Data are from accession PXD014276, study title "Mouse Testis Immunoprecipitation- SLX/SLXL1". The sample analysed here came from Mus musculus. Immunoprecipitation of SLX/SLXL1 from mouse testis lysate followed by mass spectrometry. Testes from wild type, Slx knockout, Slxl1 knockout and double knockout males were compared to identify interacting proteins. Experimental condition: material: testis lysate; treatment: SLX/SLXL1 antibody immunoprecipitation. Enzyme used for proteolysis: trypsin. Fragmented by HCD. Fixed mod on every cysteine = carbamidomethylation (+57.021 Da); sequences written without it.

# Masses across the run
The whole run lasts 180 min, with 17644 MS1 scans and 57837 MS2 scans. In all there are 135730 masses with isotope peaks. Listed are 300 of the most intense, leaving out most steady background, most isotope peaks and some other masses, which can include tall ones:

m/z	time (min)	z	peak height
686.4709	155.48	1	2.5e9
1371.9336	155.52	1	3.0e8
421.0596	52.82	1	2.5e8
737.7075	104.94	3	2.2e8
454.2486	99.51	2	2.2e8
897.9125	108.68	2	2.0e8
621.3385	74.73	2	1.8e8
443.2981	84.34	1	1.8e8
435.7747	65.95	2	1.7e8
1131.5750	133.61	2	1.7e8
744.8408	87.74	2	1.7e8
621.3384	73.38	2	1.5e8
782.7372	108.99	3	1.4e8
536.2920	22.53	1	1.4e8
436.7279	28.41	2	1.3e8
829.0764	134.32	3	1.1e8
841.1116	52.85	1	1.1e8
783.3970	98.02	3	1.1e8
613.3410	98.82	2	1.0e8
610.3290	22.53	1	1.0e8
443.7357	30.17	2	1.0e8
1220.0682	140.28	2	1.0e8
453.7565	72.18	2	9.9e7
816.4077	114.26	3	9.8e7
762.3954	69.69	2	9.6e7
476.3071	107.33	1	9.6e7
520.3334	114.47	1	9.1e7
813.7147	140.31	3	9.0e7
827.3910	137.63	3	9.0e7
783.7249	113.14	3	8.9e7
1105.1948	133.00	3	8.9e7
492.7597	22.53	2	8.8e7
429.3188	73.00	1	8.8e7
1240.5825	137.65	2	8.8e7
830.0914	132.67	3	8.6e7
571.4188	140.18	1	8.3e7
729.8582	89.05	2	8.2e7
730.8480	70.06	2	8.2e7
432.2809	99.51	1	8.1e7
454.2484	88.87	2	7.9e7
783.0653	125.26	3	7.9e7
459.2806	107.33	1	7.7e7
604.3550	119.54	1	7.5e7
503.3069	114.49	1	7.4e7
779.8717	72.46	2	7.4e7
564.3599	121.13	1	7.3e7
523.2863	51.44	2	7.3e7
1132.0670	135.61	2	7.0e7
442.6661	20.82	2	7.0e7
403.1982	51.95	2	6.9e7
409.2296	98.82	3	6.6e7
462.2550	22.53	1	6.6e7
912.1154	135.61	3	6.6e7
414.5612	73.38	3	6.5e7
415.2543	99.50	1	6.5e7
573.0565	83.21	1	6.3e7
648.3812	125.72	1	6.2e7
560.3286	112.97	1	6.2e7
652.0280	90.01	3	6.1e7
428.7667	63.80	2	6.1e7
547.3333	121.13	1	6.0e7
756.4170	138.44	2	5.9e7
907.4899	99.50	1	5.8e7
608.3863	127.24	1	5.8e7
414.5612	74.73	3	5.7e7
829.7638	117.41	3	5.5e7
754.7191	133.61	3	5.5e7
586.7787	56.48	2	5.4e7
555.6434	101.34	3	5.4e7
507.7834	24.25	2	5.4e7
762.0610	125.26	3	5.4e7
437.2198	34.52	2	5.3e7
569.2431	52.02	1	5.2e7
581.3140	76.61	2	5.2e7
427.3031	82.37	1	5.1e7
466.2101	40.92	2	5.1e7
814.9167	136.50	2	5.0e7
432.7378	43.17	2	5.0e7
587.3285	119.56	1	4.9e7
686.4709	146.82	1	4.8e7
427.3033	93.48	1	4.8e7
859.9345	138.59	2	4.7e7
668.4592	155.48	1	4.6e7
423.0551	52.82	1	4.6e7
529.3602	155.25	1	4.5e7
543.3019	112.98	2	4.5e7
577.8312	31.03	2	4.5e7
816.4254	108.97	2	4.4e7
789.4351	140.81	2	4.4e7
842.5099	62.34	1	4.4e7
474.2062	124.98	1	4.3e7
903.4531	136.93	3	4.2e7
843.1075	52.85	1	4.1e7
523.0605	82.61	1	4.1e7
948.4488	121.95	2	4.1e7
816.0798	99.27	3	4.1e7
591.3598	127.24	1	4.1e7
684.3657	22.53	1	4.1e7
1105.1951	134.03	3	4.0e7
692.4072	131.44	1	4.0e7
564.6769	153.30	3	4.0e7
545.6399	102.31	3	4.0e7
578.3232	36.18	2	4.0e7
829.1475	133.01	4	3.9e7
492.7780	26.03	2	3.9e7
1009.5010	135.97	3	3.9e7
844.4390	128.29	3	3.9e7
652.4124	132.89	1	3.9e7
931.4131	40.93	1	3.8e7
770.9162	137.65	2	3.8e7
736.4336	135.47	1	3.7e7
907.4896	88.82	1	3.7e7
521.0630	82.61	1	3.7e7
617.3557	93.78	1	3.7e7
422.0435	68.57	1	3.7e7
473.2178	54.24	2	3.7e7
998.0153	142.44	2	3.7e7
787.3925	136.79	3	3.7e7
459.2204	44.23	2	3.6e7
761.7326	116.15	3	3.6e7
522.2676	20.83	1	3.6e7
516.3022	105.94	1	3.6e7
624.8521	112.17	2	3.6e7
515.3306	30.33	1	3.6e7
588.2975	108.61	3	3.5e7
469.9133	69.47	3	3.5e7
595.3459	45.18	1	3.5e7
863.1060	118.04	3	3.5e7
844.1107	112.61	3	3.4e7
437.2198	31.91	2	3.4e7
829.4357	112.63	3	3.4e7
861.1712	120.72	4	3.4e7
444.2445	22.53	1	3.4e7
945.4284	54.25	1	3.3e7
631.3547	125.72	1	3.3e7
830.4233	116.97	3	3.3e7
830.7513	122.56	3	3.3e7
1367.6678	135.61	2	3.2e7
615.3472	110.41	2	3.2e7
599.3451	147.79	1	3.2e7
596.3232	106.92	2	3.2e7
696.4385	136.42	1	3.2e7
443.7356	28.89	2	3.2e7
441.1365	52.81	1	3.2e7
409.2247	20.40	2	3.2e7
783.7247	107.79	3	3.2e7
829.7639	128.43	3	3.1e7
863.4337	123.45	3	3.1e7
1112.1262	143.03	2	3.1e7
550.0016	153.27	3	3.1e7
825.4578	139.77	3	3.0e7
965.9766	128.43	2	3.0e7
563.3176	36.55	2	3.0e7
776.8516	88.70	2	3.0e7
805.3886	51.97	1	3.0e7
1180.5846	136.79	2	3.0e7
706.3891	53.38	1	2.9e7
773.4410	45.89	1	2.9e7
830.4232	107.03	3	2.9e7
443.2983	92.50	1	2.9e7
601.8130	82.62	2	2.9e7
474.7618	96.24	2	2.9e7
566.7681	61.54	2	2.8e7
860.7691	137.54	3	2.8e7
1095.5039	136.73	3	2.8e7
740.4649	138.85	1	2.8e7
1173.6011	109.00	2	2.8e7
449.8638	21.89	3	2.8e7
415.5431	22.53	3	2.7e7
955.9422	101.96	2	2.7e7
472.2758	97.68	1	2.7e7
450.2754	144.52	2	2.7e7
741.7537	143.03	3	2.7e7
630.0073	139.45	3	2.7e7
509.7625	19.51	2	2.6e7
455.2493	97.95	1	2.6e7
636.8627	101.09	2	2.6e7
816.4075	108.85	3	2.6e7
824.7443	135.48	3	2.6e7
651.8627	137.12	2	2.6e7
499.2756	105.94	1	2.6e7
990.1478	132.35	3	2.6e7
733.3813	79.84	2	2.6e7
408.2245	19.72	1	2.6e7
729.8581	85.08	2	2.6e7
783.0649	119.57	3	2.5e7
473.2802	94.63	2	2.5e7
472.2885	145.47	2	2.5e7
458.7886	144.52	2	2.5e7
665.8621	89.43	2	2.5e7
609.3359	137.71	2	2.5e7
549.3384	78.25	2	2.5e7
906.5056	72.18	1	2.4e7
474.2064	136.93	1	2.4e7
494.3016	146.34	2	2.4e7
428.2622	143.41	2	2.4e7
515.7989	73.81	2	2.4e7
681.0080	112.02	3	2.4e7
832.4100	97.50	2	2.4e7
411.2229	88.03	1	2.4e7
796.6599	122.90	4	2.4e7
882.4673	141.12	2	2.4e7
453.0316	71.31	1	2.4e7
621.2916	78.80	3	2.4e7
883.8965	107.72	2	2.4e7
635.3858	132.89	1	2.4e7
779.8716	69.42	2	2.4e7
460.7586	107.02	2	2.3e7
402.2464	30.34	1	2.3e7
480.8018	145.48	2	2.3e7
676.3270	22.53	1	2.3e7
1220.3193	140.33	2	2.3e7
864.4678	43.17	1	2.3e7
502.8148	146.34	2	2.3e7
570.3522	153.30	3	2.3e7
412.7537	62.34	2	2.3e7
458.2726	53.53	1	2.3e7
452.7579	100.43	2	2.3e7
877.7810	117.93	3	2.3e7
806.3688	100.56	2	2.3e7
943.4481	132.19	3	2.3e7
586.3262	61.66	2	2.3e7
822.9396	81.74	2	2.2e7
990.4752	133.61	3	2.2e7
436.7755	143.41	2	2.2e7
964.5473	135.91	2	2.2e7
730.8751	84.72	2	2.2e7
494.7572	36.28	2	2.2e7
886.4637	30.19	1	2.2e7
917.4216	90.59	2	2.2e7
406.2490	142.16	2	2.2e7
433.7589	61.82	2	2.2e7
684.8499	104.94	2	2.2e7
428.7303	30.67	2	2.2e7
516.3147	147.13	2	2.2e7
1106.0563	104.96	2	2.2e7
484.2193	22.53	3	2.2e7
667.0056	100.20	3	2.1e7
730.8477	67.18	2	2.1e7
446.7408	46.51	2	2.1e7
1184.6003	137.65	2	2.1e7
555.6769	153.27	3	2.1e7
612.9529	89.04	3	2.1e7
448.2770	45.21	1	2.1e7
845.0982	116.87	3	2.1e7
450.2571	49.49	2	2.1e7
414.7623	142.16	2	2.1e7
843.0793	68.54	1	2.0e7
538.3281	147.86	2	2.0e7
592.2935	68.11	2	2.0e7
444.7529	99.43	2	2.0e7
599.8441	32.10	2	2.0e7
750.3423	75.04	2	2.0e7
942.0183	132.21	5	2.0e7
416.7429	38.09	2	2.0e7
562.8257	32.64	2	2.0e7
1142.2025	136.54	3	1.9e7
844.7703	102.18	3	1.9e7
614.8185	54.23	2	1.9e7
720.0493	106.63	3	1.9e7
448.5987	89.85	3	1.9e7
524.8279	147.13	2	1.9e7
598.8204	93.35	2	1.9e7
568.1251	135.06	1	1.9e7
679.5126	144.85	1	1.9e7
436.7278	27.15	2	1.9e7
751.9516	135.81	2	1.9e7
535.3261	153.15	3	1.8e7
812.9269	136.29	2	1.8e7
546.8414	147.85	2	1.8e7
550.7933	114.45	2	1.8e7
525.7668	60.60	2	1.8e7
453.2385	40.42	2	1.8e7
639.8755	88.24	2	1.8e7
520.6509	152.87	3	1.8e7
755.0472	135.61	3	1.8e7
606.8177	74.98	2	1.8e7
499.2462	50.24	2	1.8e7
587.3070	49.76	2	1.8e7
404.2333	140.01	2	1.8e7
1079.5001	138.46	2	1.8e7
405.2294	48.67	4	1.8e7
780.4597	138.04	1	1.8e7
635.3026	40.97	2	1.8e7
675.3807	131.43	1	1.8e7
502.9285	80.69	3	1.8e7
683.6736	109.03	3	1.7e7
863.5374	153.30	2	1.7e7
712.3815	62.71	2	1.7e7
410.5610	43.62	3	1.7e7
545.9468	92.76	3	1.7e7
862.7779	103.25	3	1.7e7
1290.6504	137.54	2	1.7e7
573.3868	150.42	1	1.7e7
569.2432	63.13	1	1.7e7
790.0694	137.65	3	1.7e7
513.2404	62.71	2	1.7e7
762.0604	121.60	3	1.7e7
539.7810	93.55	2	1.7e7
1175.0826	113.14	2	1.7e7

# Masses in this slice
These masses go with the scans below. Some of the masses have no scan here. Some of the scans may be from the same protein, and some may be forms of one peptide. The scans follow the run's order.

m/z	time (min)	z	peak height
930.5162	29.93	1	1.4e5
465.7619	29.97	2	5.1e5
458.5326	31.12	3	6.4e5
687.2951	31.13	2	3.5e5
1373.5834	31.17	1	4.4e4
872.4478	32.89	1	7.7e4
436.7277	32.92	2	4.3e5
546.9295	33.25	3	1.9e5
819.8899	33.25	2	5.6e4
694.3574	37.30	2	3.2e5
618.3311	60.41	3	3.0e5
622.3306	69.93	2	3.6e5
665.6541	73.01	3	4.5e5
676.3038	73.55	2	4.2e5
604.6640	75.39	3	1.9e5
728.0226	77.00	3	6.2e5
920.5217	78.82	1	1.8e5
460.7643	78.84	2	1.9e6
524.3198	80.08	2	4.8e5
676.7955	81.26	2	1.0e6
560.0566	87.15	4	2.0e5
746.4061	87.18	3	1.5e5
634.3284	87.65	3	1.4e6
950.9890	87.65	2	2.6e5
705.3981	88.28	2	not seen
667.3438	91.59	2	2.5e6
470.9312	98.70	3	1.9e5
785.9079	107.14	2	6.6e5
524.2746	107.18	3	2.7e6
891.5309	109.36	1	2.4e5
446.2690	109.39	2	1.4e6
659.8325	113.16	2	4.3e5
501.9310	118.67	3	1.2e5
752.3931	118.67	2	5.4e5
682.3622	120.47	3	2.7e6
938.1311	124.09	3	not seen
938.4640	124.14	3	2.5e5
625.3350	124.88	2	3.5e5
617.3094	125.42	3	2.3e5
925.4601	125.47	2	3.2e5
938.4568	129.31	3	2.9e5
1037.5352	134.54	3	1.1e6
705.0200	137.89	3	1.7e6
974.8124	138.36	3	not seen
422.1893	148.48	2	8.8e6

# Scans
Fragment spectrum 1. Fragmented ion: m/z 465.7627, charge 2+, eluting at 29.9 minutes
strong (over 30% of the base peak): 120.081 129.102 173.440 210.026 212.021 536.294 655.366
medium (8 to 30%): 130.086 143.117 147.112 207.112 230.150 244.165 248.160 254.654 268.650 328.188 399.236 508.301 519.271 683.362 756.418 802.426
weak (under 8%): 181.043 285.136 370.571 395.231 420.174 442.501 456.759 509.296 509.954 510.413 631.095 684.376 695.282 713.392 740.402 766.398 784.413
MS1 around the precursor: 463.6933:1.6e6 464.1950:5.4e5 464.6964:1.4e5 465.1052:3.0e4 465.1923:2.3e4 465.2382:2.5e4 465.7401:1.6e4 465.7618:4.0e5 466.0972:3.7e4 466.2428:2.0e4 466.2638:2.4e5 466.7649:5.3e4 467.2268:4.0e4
Ions assigned: y_1 147.112, y_2 248.160, y_3 395.231, b_3 399.236, b_4 536.294, b_4^2 268.650, b_5 683.362, b_6 784.413, y_1-H2O 129.102, y_1-NH3 130.086, y_2-H2O 230.150, b_4-NH3 519.271, b_6-H2O 766.398, a_4 508.301, a_5 655.366, a_6 756.418, precursor-H2O^2 456.759, int(HF) 285.136, imm(F) 120.081
Call: RLEHFTK
Conf.: 90%

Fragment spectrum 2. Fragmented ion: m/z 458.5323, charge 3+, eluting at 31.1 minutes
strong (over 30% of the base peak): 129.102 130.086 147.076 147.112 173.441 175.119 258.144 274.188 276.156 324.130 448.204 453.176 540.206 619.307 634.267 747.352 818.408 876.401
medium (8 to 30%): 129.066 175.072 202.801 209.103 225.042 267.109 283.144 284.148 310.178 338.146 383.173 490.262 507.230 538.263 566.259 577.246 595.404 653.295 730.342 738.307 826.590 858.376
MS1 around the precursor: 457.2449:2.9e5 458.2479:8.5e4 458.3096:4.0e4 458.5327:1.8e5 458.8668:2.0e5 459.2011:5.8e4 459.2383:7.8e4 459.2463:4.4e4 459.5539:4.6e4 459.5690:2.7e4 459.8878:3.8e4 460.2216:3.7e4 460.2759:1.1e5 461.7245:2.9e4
Ions assigned: y_1 147.112, y_2 276.156, y_4 448.204, y_5 577.246, y_6 634.267, y_7 747.352, y_8 876.401, y_9^2 507.230, b_2 175.072, y_1-H2O 129.102, y_1-NH3 130.086, y_2-H2O 258.144, a_2 147.076, int(AH) 209.103, int(HE) 267.109, int(DAH) 324.130, int(AHE) 338.146, int(DAHE) 453.176
Call: SSDAHELGEGDEK
Conf.: 99%

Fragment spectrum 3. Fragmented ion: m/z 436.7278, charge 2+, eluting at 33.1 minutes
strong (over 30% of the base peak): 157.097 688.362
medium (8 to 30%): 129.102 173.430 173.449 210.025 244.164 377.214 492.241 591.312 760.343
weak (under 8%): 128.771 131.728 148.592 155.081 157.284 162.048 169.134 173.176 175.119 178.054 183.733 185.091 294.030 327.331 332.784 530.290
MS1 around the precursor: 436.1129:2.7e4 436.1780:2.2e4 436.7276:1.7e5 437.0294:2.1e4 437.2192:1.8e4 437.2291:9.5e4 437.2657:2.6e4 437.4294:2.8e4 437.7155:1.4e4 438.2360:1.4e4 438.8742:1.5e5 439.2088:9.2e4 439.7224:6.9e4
Ions assigned: y_1 175.119, y_3 377.214, y_4 492.241, y_5 591.312, y_6 688.362, b_2 185.091, a_2 157.097
Call: SPPVDTTR
Conf.: 99%

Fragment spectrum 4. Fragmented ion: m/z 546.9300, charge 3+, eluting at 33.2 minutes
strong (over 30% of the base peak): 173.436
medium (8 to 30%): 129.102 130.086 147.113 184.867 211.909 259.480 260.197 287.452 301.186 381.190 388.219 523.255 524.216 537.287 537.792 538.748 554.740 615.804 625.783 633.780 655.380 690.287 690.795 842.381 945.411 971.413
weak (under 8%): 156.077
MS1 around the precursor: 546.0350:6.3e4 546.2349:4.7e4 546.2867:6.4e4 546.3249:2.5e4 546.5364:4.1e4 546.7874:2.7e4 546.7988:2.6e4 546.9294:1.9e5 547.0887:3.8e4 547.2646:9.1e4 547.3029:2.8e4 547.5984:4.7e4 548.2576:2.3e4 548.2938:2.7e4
Ions assigned: y_1 147.113, y_2 260.197, y_6^2 388.219, y_11^2 615.804, b_5 524.216, b_12^2 625.783, b_13^2 690.287, y_1-H2O 129.102, y_1-NH3 130.086, b_13^2 iso1 690.795
Call: AAEHN[Deamidated]GAPDRTEEIK
Conf.: 85%
Lower-ranked matches: none of these [15%]

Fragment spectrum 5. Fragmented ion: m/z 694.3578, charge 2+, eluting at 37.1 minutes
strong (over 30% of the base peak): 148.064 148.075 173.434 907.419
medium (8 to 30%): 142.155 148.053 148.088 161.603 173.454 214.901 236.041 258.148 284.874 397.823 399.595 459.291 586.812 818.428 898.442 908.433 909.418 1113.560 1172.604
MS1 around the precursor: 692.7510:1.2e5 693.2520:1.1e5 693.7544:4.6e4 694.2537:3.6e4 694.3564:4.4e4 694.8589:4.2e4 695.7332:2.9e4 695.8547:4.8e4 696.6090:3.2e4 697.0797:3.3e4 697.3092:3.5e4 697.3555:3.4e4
Ions assigned: y_4 459.291, y_7 818.428, y_10 1172.604, y_10^2 586.812, b_10 1113.560, y_2-NH3 258.148
Call: TNPEKTEEALQK
Conf.: 90%

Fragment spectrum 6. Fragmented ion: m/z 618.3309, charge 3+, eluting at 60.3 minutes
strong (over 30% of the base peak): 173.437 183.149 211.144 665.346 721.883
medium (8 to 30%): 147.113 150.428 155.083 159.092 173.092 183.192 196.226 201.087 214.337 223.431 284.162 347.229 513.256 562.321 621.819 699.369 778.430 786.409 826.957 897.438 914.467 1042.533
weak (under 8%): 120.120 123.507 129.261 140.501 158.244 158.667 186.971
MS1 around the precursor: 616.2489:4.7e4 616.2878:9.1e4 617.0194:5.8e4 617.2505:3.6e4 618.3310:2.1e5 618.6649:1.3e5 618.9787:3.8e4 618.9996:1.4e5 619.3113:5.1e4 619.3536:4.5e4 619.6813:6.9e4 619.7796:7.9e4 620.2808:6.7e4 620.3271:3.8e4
Ions assigned: y_1 147.113, y_3 347.229, y_5 562.321, y_6 699.369, y_7 786.409, y_8 914.467, y_9 1042.533, y_11^2 621.819, y_12^2 665.346, y_13^2 721.883, y_14^2 778.430, y_15^2 826.957, b_2 201.087, y_8-NH3 897.438, y_9-NH3^2 513.256, a_2 173.092, int(PL-CO) 183.149, int(PL) 211.144
Call: AEPLISTVQQSHSQTVK
Conf.: 99%

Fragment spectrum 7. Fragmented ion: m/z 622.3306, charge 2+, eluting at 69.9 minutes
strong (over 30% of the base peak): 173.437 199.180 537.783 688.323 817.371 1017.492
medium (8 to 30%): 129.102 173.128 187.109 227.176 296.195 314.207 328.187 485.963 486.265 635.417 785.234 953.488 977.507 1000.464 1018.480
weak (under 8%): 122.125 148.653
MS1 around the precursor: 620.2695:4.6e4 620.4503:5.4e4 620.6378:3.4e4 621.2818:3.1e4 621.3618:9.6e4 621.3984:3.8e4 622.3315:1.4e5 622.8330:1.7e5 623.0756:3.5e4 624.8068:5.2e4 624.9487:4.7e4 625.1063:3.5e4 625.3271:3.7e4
Ions assigned: y_4 486.265, y_6 688.323, y_7 817.371, y_9 1017.492, b_2 227.176, b_3 314.207, y_1-H2O 129.102, y_9-NH3 1000.464, b_3-H2O 296.195, a_2 199.180
Call: LLSLESDNQPK
Conf.: 99%

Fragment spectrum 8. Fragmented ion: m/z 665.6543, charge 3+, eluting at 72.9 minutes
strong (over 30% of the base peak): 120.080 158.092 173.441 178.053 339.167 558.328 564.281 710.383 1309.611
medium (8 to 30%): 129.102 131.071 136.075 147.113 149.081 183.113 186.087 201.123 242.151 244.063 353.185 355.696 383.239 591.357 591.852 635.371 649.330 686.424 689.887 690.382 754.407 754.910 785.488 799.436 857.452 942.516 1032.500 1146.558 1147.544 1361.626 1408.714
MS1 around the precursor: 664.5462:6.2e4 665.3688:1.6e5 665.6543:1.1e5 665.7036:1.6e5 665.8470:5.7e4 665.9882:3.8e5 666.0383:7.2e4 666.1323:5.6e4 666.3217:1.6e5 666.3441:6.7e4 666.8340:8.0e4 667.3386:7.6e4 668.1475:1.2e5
Ions assigned: y_1 147.113, y_3 383.239, y_6 710.383, y_6^2 355.696, y_7 857.452, y_10 1146.558, y_11 1309.611, b_2 186.087, y_1-H2O 129.102, a_2 158.092, int(PTEHV) 564.281, imm(F) 120.080, imm(Y) 136.075
Call: NATAQTVYDSSFPTEHVK
Conf.: 90%

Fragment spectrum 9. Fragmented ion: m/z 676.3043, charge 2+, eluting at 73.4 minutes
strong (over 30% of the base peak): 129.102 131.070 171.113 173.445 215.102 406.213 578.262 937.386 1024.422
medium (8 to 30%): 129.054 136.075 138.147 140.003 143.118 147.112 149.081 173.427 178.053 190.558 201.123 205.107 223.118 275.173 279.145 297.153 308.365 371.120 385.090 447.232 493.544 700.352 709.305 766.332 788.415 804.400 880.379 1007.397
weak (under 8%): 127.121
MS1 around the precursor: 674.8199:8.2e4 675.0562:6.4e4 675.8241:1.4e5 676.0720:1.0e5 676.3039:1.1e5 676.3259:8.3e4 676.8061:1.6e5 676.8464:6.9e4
Ions assigned: y_1 147.112, y_3 275.173, y_4 406.213, y_6 578.262, y_7 709.305, y_8 766.332, y_9 880.379, y_10 937.386, y_11 1024.422, b_2 215.102, y_1-H2O 129.102, y_2-NH3 201.123, y_11-NH3 1007.397
Call: VDISGNGMGDMGAK
Conf.: 99%

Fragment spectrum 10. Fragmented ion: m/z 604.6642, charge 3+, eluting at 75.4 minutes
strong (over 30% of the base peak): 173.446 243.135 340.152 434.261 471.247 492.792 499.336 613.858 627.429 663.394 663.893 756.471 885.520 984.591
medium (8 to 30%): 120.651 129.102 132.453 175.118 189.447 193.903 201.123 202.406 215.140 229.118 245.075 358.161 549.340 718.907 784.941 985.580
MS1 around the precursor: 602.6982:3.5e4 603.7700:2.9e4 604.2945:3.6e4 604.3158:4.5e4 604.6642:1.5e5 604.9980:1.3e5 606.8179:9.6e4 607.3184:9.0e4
Ions assigned: y_1 175.118, y_4 499.336, y_5 627.429, y_6 756.471, y_7 885.520, y_8 984.591, y_8^2 492.792, y_9^2 549.340, y_10^2 613.858, y_11^2 663.394, b_2 245.075, b_3 358.161, y_7-H2O^2 434.261, y_12-H2O^2 718.907, b_3-H2O 340.152, int(DL-CO) 201.123, int(LE-CO) 215.140, int(DL) 229.118, int(LE) 243.135, int(LEVE) 471.247, y_11^2 iso1 663.893
Call: EDLEVELVEEKPVKR
Conf.: 99%

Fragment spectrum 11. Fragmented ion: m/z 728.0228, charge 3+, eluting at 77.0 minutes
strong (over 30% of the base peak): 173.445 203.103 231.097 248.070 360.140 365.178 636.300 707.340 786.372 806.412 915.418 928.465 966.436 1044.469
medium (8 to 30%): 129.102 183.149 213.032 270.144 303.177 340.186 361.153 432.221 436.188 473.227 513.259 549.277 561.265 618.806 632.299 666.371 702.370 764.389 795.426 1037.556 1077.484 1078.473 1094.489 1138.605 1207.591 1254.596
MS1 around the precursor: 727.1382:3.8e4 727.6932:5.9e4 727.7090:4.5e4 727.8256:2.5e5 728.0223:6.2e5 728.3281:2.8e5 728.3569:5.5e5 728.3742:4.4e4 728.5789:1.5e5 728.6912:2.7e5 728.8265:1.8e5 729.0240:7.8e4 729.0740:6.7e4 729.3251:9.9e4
Ions assigned: y_3 303.177, y_4 432.221, y_5 561.265, y_6 632.299, y_7^2 365.178, y_8 786.372, y_9 915.418, y_10 1044.469, y_12 1254.596, b_2 231.097, b_3 360.140, b_4 473.227, b_6 702.370, b_8 928.465, b_9^2 513.259, b_10 1138.605, y_12-H2O^2 618.806, a_2 203.103, int(EPL) 340.186
Call: TEEIKTPEPLEEGPAEEAGR
Conf.: 99%
Probably mixed in: SCLQCVASLCEK (2+, m/z 727.83): b_2 248.070, b_3 361.153, y_3 436.188, y_5 636.300, y_6 707.340, y_7 806.412, y_8 966.436, y_10 1207.591

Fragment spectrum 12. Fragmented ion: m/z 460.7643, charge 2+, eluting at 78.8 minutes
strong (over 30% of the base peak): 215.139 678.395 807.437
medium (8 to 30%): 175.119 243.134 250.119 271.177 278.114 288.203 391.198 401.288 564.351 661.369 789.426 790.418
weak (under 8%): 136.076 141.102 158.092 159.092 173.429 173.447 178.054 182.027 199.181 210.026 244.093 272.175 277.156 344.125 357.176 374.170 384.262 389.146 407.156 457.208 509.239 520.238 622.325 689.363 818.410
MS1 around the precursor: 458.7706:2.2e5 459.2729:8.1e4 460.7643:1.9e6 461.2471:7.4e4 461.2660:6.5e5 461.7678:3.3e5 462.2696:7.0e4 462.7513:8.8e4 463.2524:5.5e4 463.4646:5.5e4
Ions assigned: y_1 175.119, y_2 288.203, y_3 401.288, y_4 564.351, y_5 678.395, y_6 807.437, b_2 243.134, b_3 357.176, b_4 520.238, y_1-NH3 158.092, y_2-NH3 271.177, y_3-NH3 384.262, y_5-NH3 661.369, y_6-H2O 789.426, y_6-NH3 790.418, a_2 215.139, int(EN) 244.093, int(NY-CO) 250.119, int(YL) 277.156, int(NY) 278.114, int(ENY-H2O) 389.146, int(NYL) 391.198, int(ENY) 407.156, imm(Y) 136.076
Call: IENYLLR
Conf.: 99%

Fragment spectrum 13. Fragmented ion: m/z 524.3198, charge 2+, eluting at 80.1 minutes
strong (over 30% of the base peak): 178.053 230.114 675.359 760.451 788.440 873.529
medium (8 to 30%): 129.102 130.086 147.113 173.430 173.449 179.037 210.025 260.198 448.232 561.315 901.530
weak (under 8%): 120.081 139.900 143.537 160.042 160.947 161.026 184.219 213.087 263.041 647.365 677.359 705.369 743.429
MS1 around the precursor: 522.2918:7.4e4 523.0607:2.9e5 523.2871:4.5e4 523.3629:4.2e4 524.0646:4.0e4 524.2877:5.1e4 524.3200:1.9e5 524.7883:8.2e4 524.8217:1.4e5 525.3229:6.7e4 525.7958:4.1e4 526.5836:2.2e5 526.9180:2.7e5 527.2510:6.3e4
Ions assigned: y_1 147.113, y_2 260.198, b_4 448.232, b_5 561.315, b_6 675.359, b_7 788.440, b_8 901.530, y_1-H2O 129.102, y_1-NH3 130.086, y_8-H2O 873.529, a_6 647.365, a_7 760.451, imm(F) 120.081
Call: RSGFLNLIK
Conf.: 99%

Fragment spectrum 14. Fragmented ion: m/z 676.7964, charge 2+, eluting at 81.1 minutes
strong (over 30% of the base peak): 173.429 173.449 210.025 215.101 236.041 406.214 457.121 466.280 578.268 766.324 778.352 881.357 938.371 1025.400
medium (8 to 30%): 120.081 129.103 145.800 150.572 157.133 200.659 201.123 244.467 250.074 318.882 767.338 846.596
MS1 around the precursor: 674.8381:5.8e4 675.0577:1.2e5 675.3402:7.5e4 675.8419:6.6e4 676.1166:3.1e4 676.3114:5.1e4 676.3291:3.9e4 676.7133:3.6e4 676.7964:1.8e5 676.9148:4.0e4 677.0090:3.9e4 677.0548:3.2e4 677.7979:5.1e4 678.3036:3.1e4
Compared with scan 9, this peptide measures about 0.98 Da heavier. Shared peaks include scan 9's b_2, y_4, y_6 and y_8. Shifted by that mass: scan 9's y_9 to 881.357, y_10 to 938.371, y_11 to 1025.400.
Ions assigned: y_4 406.214, y_6 578.268, y_8 766.324, y_9 881.357, y_10 938.371, y_11 1025.400, b_2 215.101, y_1-H2O 129.103, y_2-NH3 201.123
Call: VDISGN[Deamidated]GMGDMGAK
Conf.: 98%

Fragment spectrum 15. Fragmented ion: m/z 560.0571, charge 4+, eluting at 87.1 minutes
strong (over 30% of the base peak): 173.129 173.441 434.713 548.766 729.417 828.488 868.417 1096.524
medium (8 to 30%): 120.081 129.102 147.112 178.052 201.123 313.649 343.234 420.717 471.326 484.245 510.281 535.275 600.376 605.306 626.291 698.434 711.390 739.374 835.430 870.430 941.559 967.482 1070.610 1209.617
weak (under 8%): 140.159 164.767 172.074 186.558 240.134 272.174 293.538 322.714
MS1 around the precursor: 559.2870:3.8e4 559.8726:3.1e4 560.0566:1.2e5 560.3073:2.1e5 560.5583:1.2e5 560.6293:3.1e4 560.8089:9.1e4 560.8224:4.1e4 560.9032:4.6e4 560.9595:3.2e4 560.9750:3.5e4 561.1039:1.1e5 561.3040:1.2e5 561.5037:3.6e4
Ions assigned: y_1 147.112, y_3 343.234, y_4 471.326, y_5 600.376, y_6 729.417, y_7 828.488, y_8 941.559, y_9 1070.610, b_2 201.123, b_6 711.390, y_1-H2O 129.102, a_2 173.129, int(PQRED) 626.291, int(PQREDL) 739.374
Call: SLPQREDLEVELVEEKPVK
Conf.: 99%

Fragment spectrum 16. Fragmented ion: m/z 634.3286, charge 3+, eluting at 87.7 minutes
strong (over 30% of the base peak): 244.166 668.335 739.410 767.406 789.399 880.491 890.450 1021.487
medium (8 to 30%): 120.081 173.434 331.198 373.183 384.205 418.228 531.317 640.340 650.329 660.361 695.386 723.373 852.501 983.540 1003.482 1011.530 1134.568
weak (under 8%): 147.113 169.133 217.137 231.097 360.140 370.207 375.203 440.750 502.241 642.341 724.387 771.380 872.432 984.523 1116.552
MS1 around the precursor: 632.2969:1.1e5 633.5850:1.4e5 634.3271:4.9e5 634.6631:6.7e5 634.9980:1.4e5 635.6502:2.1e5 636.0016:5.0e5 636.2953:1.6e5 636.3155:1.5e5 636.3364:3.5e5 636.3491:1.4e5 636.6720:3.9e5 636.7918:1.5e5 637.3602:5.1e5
Ions assigned: y_1 147.113, y_2 244.166, y_3 331.198, y_4 418.228, y_5 531.317, y_6 660.361, y_7 789.399, y_8 890.450, y_9 1021.487, y_10 1134.568, b_3 373.183, b_6 668.335, b_7 767.406, b_7^2 384.205, b_8 880.491, b_8^2 440.750, b_9 1011.530, y_6-H2O 642.341, y_7-H2O 771.380, y_8-H2O 872.432, y_9-H2O 1003.482, y_9-H2O^2 502.241, y_10-H2O 1116.552, b_6-H2O 650.329, b_7-H2O^2 375.203, a_6 640.340, a_7 739.410, a_9 983.540, int(TE) 231.097, int(TEE) 360.140
Call: SERPPTVLMTEELSSPK
Conf.: 99%

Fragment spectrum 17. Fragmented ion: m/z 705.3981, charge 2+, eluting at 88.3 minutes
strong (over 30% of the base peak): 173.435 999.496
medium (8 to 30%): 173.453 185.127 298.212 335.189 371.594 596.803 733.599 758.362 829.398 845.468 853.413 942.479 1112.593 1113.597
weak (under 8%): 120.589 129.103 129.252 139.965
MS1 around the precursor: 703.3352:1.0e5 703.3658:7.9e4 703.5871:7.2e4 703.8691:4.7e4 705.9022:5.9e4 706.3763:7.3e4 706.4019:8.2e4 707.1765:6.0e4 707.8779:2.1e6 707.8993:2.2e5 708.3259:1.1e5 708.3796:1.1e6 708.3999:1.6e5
Ions assigned: y_6 758.362, y_7 829.398, y_8 942.479, y_9 999.496, y_10 1112.593, b_2 185.127, b_3 298.212, y_1-H2O 129.103, y_10 iso1 1113.597
Call: ALLLGLACNHSLK
Conf.: 99%

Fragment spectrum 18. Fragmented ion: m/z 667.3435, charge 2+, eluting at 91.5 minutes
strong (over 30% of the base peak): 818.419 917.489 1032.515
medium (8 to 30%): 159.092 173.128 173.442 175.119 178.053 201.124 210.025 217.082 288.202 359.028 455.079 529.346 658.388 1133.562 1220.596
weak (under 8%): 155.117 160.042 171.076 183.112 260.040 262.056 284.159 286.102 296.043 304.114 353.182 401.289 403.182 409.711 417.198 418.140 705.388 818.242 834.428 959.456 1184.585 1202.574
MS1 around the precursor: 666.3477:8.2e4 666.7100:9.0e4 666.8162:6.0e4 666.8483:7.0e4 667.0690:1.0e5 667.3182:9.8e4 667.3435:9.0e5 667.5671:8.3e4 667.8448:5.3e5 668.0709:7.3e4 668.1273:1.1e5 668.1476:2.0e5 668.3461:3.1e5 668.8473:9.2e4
Ions assigned: y_1 175.119, y_2 288.202, y_3 401.289, y_4 529.346, y_5 658.388, y_6 818.419, y_6^2 409.711, y_7 917.489, y_8 1032.515, y_9 1133.562, y_10 1220.596, b_2 201.124, b_4 417.198, y_10-H2O 1202.574, b_2-H2O 183.112, b_3-H2O 284.159, a_2 173.128, int(TD) 217.082, int(STD-H2O) 286.102, int(STD) 304.114, int(STDV) 403.182, int(CEQ) 418.140
Call: LSTDVCEQILR
Conf.: 99%

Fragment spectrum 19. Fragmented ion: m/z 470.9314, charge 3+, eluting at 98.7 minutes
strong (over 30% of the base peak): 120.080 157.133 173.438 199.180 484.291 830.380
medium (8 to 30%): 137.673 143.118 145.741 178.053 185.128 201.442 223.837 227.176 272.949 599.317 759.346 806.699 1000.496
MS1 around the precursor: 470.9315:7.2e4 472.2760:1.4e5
Compared with scan 17, the neutral mass is about 0.99 Da heavier. Shared peaks include scan 17's b_2. Moved by the same mass: scan 17's y_6 to 759.346, y_7 to 830.380, y_9 to 1000.496.
Ions assigned: y_4 484.291, y_5 599.317, y_6 759.346, y_7 830.380, y_9 1000.496, b_2 185.128, a_2 157.133, int(LL-CO) 199.180, int(LL) 227.176
Call: ALLLGLACN[Deamidated]HSLK
Conf.: 98%

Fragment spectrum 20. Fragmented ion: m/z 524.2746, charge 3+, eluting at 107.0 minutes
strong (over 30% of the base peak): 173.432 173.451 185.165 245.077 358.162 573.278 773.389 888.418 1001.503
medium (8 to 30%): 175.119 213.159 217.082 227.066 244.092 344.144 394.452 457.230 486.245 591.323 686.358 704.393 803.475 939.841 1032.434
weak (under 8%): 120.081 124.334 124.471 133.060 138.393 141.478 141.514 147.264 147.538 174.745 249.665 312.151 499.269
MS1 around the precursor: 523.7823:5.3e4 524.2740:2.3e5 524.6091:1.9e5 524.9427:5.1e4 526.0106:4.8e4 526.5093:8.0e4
Ions assigned: y_1 175.119, y_4 486.245, y_5 573.278, y_6 686.358, y_7 773.389, y_8 888.418, y_9 1001.503, b_2 213.159, b_4 457.230, a_2 185.165, int(DE-CO) 217.082, int(DE-H2O) 227.066, int(DE) 245.077, int(VDE) 344.144, int(DEI) 358.162
Call: IVDEILDSLSSSHR
Conf.: 99%

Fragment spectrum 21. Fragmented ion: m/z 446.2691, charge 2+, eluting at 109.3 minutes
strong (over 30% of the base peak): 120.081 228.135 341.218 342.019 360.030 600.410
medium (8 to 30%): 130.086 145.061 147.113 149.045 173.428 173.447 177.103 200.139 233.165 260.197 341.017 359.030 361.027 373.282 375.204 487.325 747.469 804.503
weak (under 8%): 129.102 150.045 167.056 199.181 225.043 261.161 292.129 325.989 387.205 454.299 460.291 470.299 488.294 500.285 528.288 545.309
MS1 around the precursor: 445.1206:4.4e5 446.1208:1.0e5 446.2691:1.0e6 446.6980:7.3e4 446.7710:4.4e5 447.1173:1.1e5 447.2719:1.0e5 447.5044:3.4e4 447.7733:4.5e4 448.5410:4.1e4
Compared with scan 13, this peptide measures about 156.10 Da lighter. The peaks in common include that scan's y_1 and y_2. Shifted by that mass: that scan's b_4 to 292.129 (b_3 here).
Ions assigned: y_1 147.113, y_2 260.197, y_3 373.282, y_4 487.325, y_5 600.410, y_7 804.503, b_2 145.061, b_3 292.129, y_1-H2O 129.102, y_1-NH3 130.086, y_4-NH3 470.299, b_4-H2O 387.205, int(LN-CO) 200.139, int(LN) 228.135, int(FL-CO) 233.165, int(FL) 261.161, int(LNL) 341.218, int(FLN) 375.204, imm(F) 120.081
Call: SGFLNLIK
Conf.: 99%

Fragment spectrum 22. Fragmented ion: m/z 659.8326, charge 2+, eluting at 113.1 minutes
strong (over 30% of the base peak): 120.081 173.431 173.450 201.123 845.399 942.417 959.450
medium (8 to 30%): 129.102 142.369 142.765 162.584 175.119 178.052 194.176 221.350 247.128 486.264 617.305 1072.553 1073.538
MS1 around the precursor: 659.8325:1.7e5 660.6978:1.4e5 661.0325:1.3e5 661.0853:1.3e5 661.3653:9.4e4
Ions assigned: y_2 247.128, b_4 486.264, b_5 617.305, b_7 845.399, b_8 959.450, b_9 1072.553, b_8-NH3 942.417
Call: KVEEMLDNIID
Conf.: 99%

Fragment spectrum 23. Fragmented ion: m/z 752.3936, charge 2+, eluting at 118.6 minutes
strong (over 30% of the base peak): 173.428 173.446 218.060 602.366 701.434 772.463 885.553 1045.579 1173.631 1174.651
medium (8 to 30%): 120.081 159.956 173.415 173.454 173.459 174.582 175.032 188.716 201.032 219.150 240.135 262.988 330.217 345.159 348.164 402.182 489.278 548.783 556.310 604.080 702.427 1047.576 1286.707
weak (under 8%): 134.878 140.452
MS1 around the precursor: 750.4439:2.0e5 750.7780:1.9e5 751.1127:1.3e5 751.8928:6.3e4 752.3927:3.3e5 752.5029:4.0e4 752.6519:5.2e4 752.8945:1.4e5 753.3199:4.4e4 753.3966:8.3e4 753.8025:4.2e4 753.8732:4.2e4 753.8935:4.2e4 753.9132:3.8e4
Ions assigned: y_4 489.278, y_5 602.366, y_6 701.434, y_7 772.463, y_8 885.553, y_9 1045.579, y_10 1173.631, y_11 1286.707, b_2 218.060, int(CLA) 345.159, int(CLQ) 402.182
Call: GCLQCLAVLNLSR
Conf.: 99%

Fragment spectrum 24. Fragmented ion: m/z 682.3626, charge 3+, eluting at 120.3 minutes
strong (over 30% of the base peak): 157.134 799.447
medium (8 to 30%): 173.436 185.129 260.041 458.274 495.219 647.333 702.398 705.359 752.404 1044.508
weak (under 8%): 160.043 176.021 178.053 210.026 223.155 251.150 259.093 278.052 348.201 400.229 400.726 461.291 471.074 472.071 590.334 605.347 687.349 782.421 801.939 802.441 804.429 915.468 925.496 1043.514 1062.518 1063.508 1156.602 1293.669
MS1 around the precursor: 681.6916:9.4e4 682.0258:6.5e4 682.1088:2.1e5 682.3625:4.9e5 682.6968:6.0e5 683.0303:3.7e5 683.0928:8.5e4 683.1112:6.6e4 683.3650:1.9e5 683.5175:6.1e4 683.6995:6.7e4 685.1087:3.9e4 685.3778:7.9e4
Ions assigned: y_4 458.274, y_5 605.347, y_6 702.398, y_7 799.447, y_7^2 400.229, y_9 1043.514, y_10 1156.602, y_11 1293.669, y_11^2 647.333, y_14^2 801.939, b_2 185.129, y_7-NH3 782.421, a_2 157.134, int(IH-CO) 223.155, int(IH) 251.150, int(EE) 259.093, int(PIH) 348.201, int(PIHI) 461.291, int(HIED) 495.219, int(PIHIE) 590.334, int(PIHIED) 705.359, y_14^2 iso1 802.441
Call: ALEEVPIHIEDPPFPSVR
Conf.: 99%

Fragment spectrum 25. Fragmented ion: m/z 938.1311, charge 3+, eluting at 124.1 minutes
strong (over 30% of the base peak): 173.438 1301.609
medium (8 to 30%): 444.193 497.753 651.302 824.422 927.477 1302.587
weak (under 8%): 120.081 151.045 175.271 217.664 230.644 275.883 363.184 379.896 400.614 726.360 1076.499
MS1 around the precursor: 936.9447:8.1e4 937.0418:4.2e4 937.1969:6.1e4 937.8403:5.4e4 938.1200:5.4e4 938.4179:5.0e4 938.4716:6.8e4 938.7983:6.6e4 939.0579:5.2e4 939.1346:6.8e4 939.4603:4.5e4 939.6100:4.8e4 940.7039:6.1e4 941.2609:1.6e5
Ions assigned: y_3 363.184, y_10 1076.499, y_12 1301.609, y_12^2 651.302, b_8 824.422
Call: QQPTQAAVCTISILPQDGEQNGLMGR
Conf.: 60%
Lower-ranked matches: none of these [40%]

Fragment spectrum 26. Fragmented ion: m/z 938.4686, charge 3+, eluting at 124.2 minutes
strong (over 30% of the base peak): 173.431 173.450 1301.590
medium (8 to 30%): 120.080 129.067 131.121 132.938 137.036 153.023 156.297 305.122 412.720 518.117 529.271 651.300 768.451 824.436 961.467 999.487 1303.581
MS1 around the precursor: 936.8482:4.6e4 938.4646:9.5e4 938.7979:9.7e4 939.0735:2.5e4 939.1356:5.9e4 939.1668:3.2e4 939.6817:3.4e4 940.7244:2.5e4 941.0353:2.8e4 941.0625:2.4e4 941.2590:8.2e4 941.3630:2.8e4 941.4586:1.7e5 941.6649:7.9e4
Ions assigned: y_9 961.467, y_12 1301.590, y_12^2 651.300, b_8 824.436
Call: QQPTQAAVCTISILPQDGEQNGLMGR isolated at M+1
Conf.: 60%
Lower-ranked matches: none of these [40%]

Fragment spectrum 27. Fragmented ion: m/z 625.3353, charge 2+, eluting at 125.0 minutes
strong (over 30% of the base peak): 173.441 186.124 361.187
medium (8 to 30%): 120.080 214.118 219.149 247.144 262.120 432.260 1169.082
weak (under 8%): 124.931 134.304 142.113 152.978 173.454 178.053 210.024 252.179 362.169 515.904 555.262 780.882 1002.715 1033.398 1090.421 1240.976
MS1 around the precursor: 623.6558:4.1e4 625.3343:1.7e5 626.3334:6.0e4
Ions assigned: -
Call: unknown

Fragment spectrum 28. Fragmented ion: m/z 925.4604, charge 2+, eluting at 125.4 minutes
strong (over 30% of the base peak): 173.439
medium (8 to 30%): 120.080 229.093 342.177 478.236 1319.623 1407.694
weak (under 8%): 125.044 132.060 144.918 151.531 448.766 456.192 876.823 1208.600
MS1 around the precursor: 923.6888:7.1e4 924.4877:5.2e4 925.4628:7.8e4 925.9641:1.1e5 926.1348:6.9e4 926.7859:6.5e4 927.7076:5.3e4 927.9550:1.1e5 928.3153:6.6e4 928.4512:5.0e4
Ions assigned: y_4 478.236, y_11 1208.600, y_13 1407.694, b_2 229.093, b_3 342.177, y_12-NH3 1319.623, imm(F) 120.080
Call: NNITAQGFQDIAVAMEK
Conf.: 90%

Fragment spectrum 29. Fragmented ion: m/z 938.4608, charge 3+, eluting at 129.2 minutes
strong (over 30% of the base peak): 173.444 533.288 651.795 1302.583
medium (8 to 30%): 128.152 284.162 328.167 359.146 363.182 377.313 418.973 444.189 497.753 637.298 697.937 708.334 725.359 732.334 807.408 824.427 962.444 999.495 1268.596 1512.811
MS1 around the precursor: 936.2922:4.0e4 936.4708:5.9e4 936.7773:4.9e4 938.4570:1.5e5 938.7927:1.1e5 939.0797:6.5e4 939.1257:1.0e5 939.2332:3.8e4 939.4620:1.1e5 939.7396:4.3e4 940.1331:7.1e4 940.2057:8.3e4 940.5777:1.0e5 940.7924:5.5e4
Ions assigned: y_3 363.182, y_5 533.288, y_9 962.444, y_12 1302.583, y_12^2 651.795, y_13^2 708.334, b_7 725.359, b_8 824.427, b_6-NH3 637.298, b_8-NH3 807.408, b_12-NH3 1268.596
Call: QQPTQAAVCTISILPQDGEQN[Deamidated]GLMGR
Conf.: 90%

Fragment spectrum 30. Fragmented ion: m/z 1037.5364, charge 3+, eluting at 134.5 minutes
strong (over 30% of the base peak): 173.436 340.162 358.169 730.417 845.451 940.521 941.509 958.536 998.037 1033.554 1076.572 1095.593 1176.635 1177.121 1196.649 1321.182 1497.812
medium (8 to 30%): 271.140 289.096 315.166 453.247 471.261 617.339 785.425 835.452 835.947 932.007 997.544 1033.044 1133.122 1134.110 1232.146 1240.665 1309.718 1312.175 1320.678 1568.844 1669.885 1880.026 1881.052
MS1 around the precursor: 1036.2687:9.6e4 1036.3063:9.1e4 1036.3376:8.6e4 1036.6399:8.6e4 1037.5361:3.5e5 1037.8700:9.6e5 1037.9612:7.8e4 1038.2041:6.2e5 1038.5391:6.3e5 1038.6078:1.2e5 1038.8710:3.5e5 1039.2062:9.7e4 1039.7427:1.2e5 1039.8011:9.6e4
Ions assigned: y_6 617.339, y_7 730.417, y_8 845.451, y_9 958.536, y_10 1095.593, y_11 1196.649, y_12 1309.718, y_14 1497.812, y_15 1568.844, y_16 1669.885, y_16^2 835.452, y_18 1880.026, y_18^2 940.521, y_19^2 997.544, y_20^2 1033.044, y_21^2 1076.572, y_22^2 1133.122, y_23^2 1176.635, y_24^2 1240.665, y_25^2 1320.678, b_3 271.140, b_4 358.169, b_5 471.261, y_9-NH3 941.509, y_18-NH3^2 932.007, y_24-NH3^2 1232.146, y_25-NH3^2 1312.175, b_4-H2O 340.162, b_5-H2O 453.247, int(CQ) 289.096, int(NSL) 315.166, y_16^2 iso1 835.947, y_19^2 iso1 998.037, y_20^2 iso1 1033.554, y_25^2 iso1 1321.182
Call: GVNSLCQSLSANPLTASTLTHLDLSGNALR
Conf.: 99%

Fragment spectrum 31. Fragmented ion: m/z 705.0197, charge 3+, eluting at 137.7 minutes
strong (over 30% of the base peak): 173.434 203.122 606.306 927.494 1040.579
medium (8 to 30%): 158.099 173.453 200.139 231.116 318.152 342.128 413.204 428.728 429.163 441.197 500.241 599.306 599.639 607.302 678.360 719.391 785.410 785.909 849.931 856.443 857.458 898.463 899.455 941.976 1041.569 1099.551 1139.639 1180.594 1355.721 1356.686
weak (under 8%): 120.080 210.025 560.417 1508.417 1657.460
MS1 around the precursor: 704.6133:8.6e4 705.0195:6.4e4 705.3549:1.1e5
Ions assigned: y_5 606.306, y_6 719.391, y_7 856.443, y_7^2 428.728, y_8 927.494, y_9 1040.579, y_10 1139.639, y_12 1355.721, y_12^2 678.360, y_14^2 785.410, y_15^2 849.931, y_16^2 898.463, y_16^3 599.306, y_17^2 941.976, b_2 231.116, b_3 318.152, a_2 203.122, int(VSPE) 413.204, int(SPED) 429.163, int(PEDV) 441.197, y_16^3 iso1 599.639, y_14^2 iso1 785.909
Call: MVSPEDVSEVLAHIGTCLR
Conf.: 99%

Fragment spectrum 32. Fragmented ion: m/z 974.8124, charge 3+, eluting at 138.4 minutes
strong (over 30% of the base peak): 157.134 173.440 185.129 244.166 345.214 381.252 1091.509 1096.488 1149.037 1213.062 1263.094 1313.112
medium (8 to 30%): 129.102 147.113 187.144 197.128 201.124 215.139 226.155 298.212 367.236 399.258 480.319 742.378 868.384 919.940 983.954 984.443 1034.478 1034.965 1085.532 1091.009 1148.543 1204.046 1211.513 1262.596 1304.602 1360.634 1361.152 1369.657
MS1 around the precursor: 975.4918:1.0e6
Ions assigned: y_1 147.113, y_2 244.166, y_3 345.214, y_7 868.384, y_9 1096.488, y_10 1211.513, y_16^2 983.954, y_17^2 1034.478, y_18^2 1091.009, y_19^2 1148.543, y_20^2 1213.062, y_21^2 1262.596, y_22^2 1313.112, y_23^2 1369.657, b_2 185.129, b_3 298.212, b_4 399.258, y_1-H2O 129.102, y_2-H2O 226.155, y_20-H2O^2 1204.046, y_22-NH3^2 1304.602, y_23-H2O^2 1360.634, y_23-NH3^2 1361.152, b_4-H2O 381.252, b_5-H2O 480.319, a_2 157.134, int(LT-CO) 187.144, int(LT-H2O) 197.128, int(TV) 201.124, int(LT) 215.139, y_18^2 iso1 1091.509, y_19^2 iso1 1149.037, y_21^2 iso1 1263.094
Call: AILTVEDLTEVERLEDLDTCMMTPK
Conf.: 99%

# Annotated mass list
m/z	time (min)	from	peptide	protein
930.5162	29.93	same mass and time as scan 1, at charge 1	RLEHFTK	Carmil1
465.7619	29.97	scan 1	RLEHFTK	Carmil1
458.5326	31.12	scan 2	SSDAHELGEGDEK	Carmil1
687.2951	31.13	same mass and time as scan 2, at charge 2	SSDAHELGEGDEK	Carmil1
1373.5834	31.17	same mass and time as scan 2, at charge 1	SSDAHELGEGDEK	Carmil1
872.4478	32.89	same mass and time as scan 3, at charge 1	SPPVDTTR	Carmil1
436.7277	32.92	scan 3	SPPVDTTR	Carmil1
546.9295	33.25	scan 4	AAEHN[Deamidated]GAPDRTEEIK	Carmil1
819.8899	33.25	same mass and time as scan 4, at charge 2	AAEHN[Deamidated]GAPDRTEEIK	Carmil1
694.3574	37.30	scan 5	TNPEKTEEALQK	Carmil1
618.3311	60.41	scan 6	AEPLISTVQQSHSQTVK	Ccdc73
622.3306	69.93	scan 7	LLSLESDNQPK	Ccdc73
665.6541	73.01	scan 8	NATAQTVYDSSFPTEHVK	Ccdc73
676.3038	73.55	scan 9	VDISGNGMGDMGAK	Carmil1
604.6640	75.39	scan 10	EDLEVELVEEKPVKR	Carmil1
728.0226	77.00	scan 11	TEEIKTPEPLEEGPAEEAGR	Carmil1
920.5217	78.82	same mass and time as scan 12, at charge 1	IENYLLR	Carmil1
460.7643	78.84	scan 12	IENYLLR	Carmil1
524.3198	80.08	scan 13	RSGFLNLIK	Carmil1
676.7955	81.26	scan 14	VDISGN[Deamidated]GMGDMGAK	Carmil1
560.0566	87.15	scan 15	SLPQREDLEVELVEEKPVK	Carmil1
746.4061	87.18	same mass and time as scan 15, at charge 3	SLPQREDLEVELVEEKPVK	Carmil1
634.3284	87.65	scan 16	SERPPTVLMTEELSSPK	Carmil1
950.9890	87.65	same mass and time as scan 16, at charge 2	SERPPTVLMTEELSSPK	Carmil1
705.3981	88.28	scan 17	ALLLGLACNHSLK	Carmil1
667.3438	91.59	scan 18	LSTDVCEQILR	Carmil1
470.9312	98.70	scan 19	ALLLGLACN[Deamidated]HSLK	Carmil1
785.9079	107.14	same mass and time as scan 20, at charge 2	IVDEILDSLSSSHR	Carmil1
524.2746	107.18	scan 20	IVDEILDSLSSSHR	Carmil1
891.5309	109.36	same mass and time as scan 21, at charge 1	SGFLNLIK	Carmil1
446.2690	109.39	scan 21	SGFLNLIK	Carmil1
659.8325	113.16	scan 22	KVEEMLDNIID	Ccdc73
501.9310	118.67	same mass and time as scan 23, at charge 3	GCLQCLAVLNLSR	Carmil1
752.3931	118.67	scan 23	GCLQCLAVLNLSR	Carmil1
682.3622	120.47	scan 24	ALEEVPIHIEDPPFPSVR	Carmil1
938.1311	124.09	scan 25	QQPTQAAVCTISILPQDGEQNGLMGR (uncertain)	Carmil1, if the peptide is right
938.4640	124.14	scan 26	QQPTQAAVCTISILPQDGEQNGLMGR isolated at M+1 (uncertain)	Carmil1, if the peptide is right
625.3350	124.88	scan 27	no label	-
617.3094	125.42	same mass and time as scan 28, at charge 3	NNITAQGFQDIAVAMEK	Carmil1
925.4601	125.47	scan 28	NNITAQGFQDIAVAMEK	Carmil1
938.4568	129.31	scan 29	QQPTQAAVCTISILPQDGEQN[Deamidated]GLMGR	Carmil1
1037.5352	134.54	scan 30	GVNSLCQSLSANPLTASTLTHLDLSGNALR	Carmil1
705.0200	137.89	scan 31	MVSPEDVSEVLAHIGTCLR	Carmil1
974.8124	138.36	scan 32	AILTVEDLTEVERLEDLDTCMMTPK	Carmil1
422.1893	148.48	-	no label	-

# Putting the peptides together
- Scans 1, 2, 3, 4, 5, 9, 10, 11, 12, 13, 14, 15, 16, 17, 18, 19, 20, 21, 23, 24, 28, 29, 30, 31 and 32: 23 peptides of F-actin-uncapping protein LRRC16A (Carmil1, Q6EDY6). These scans cover residues 97-115, 230-240, 321-350, 389-401, 443-455, 580-593, 613-629, 649-667, 853-866, 878-922, 949-966, 985-991, 1000-1025, 1050-1062, 1069-1077, 1082-1098, 1103-1110 and 1115-1144 of its 1374 residues. Scans 25 and 26 may belong here too.
- Scans 6, 7, 8 and 22: 4 peptides of Coiled-coil domain-containing protein 73 (Ccdc73, Q8CDM4). These scans cover residues 978-1012, 1043-1053 and 1056-1066 of its 1066 residues.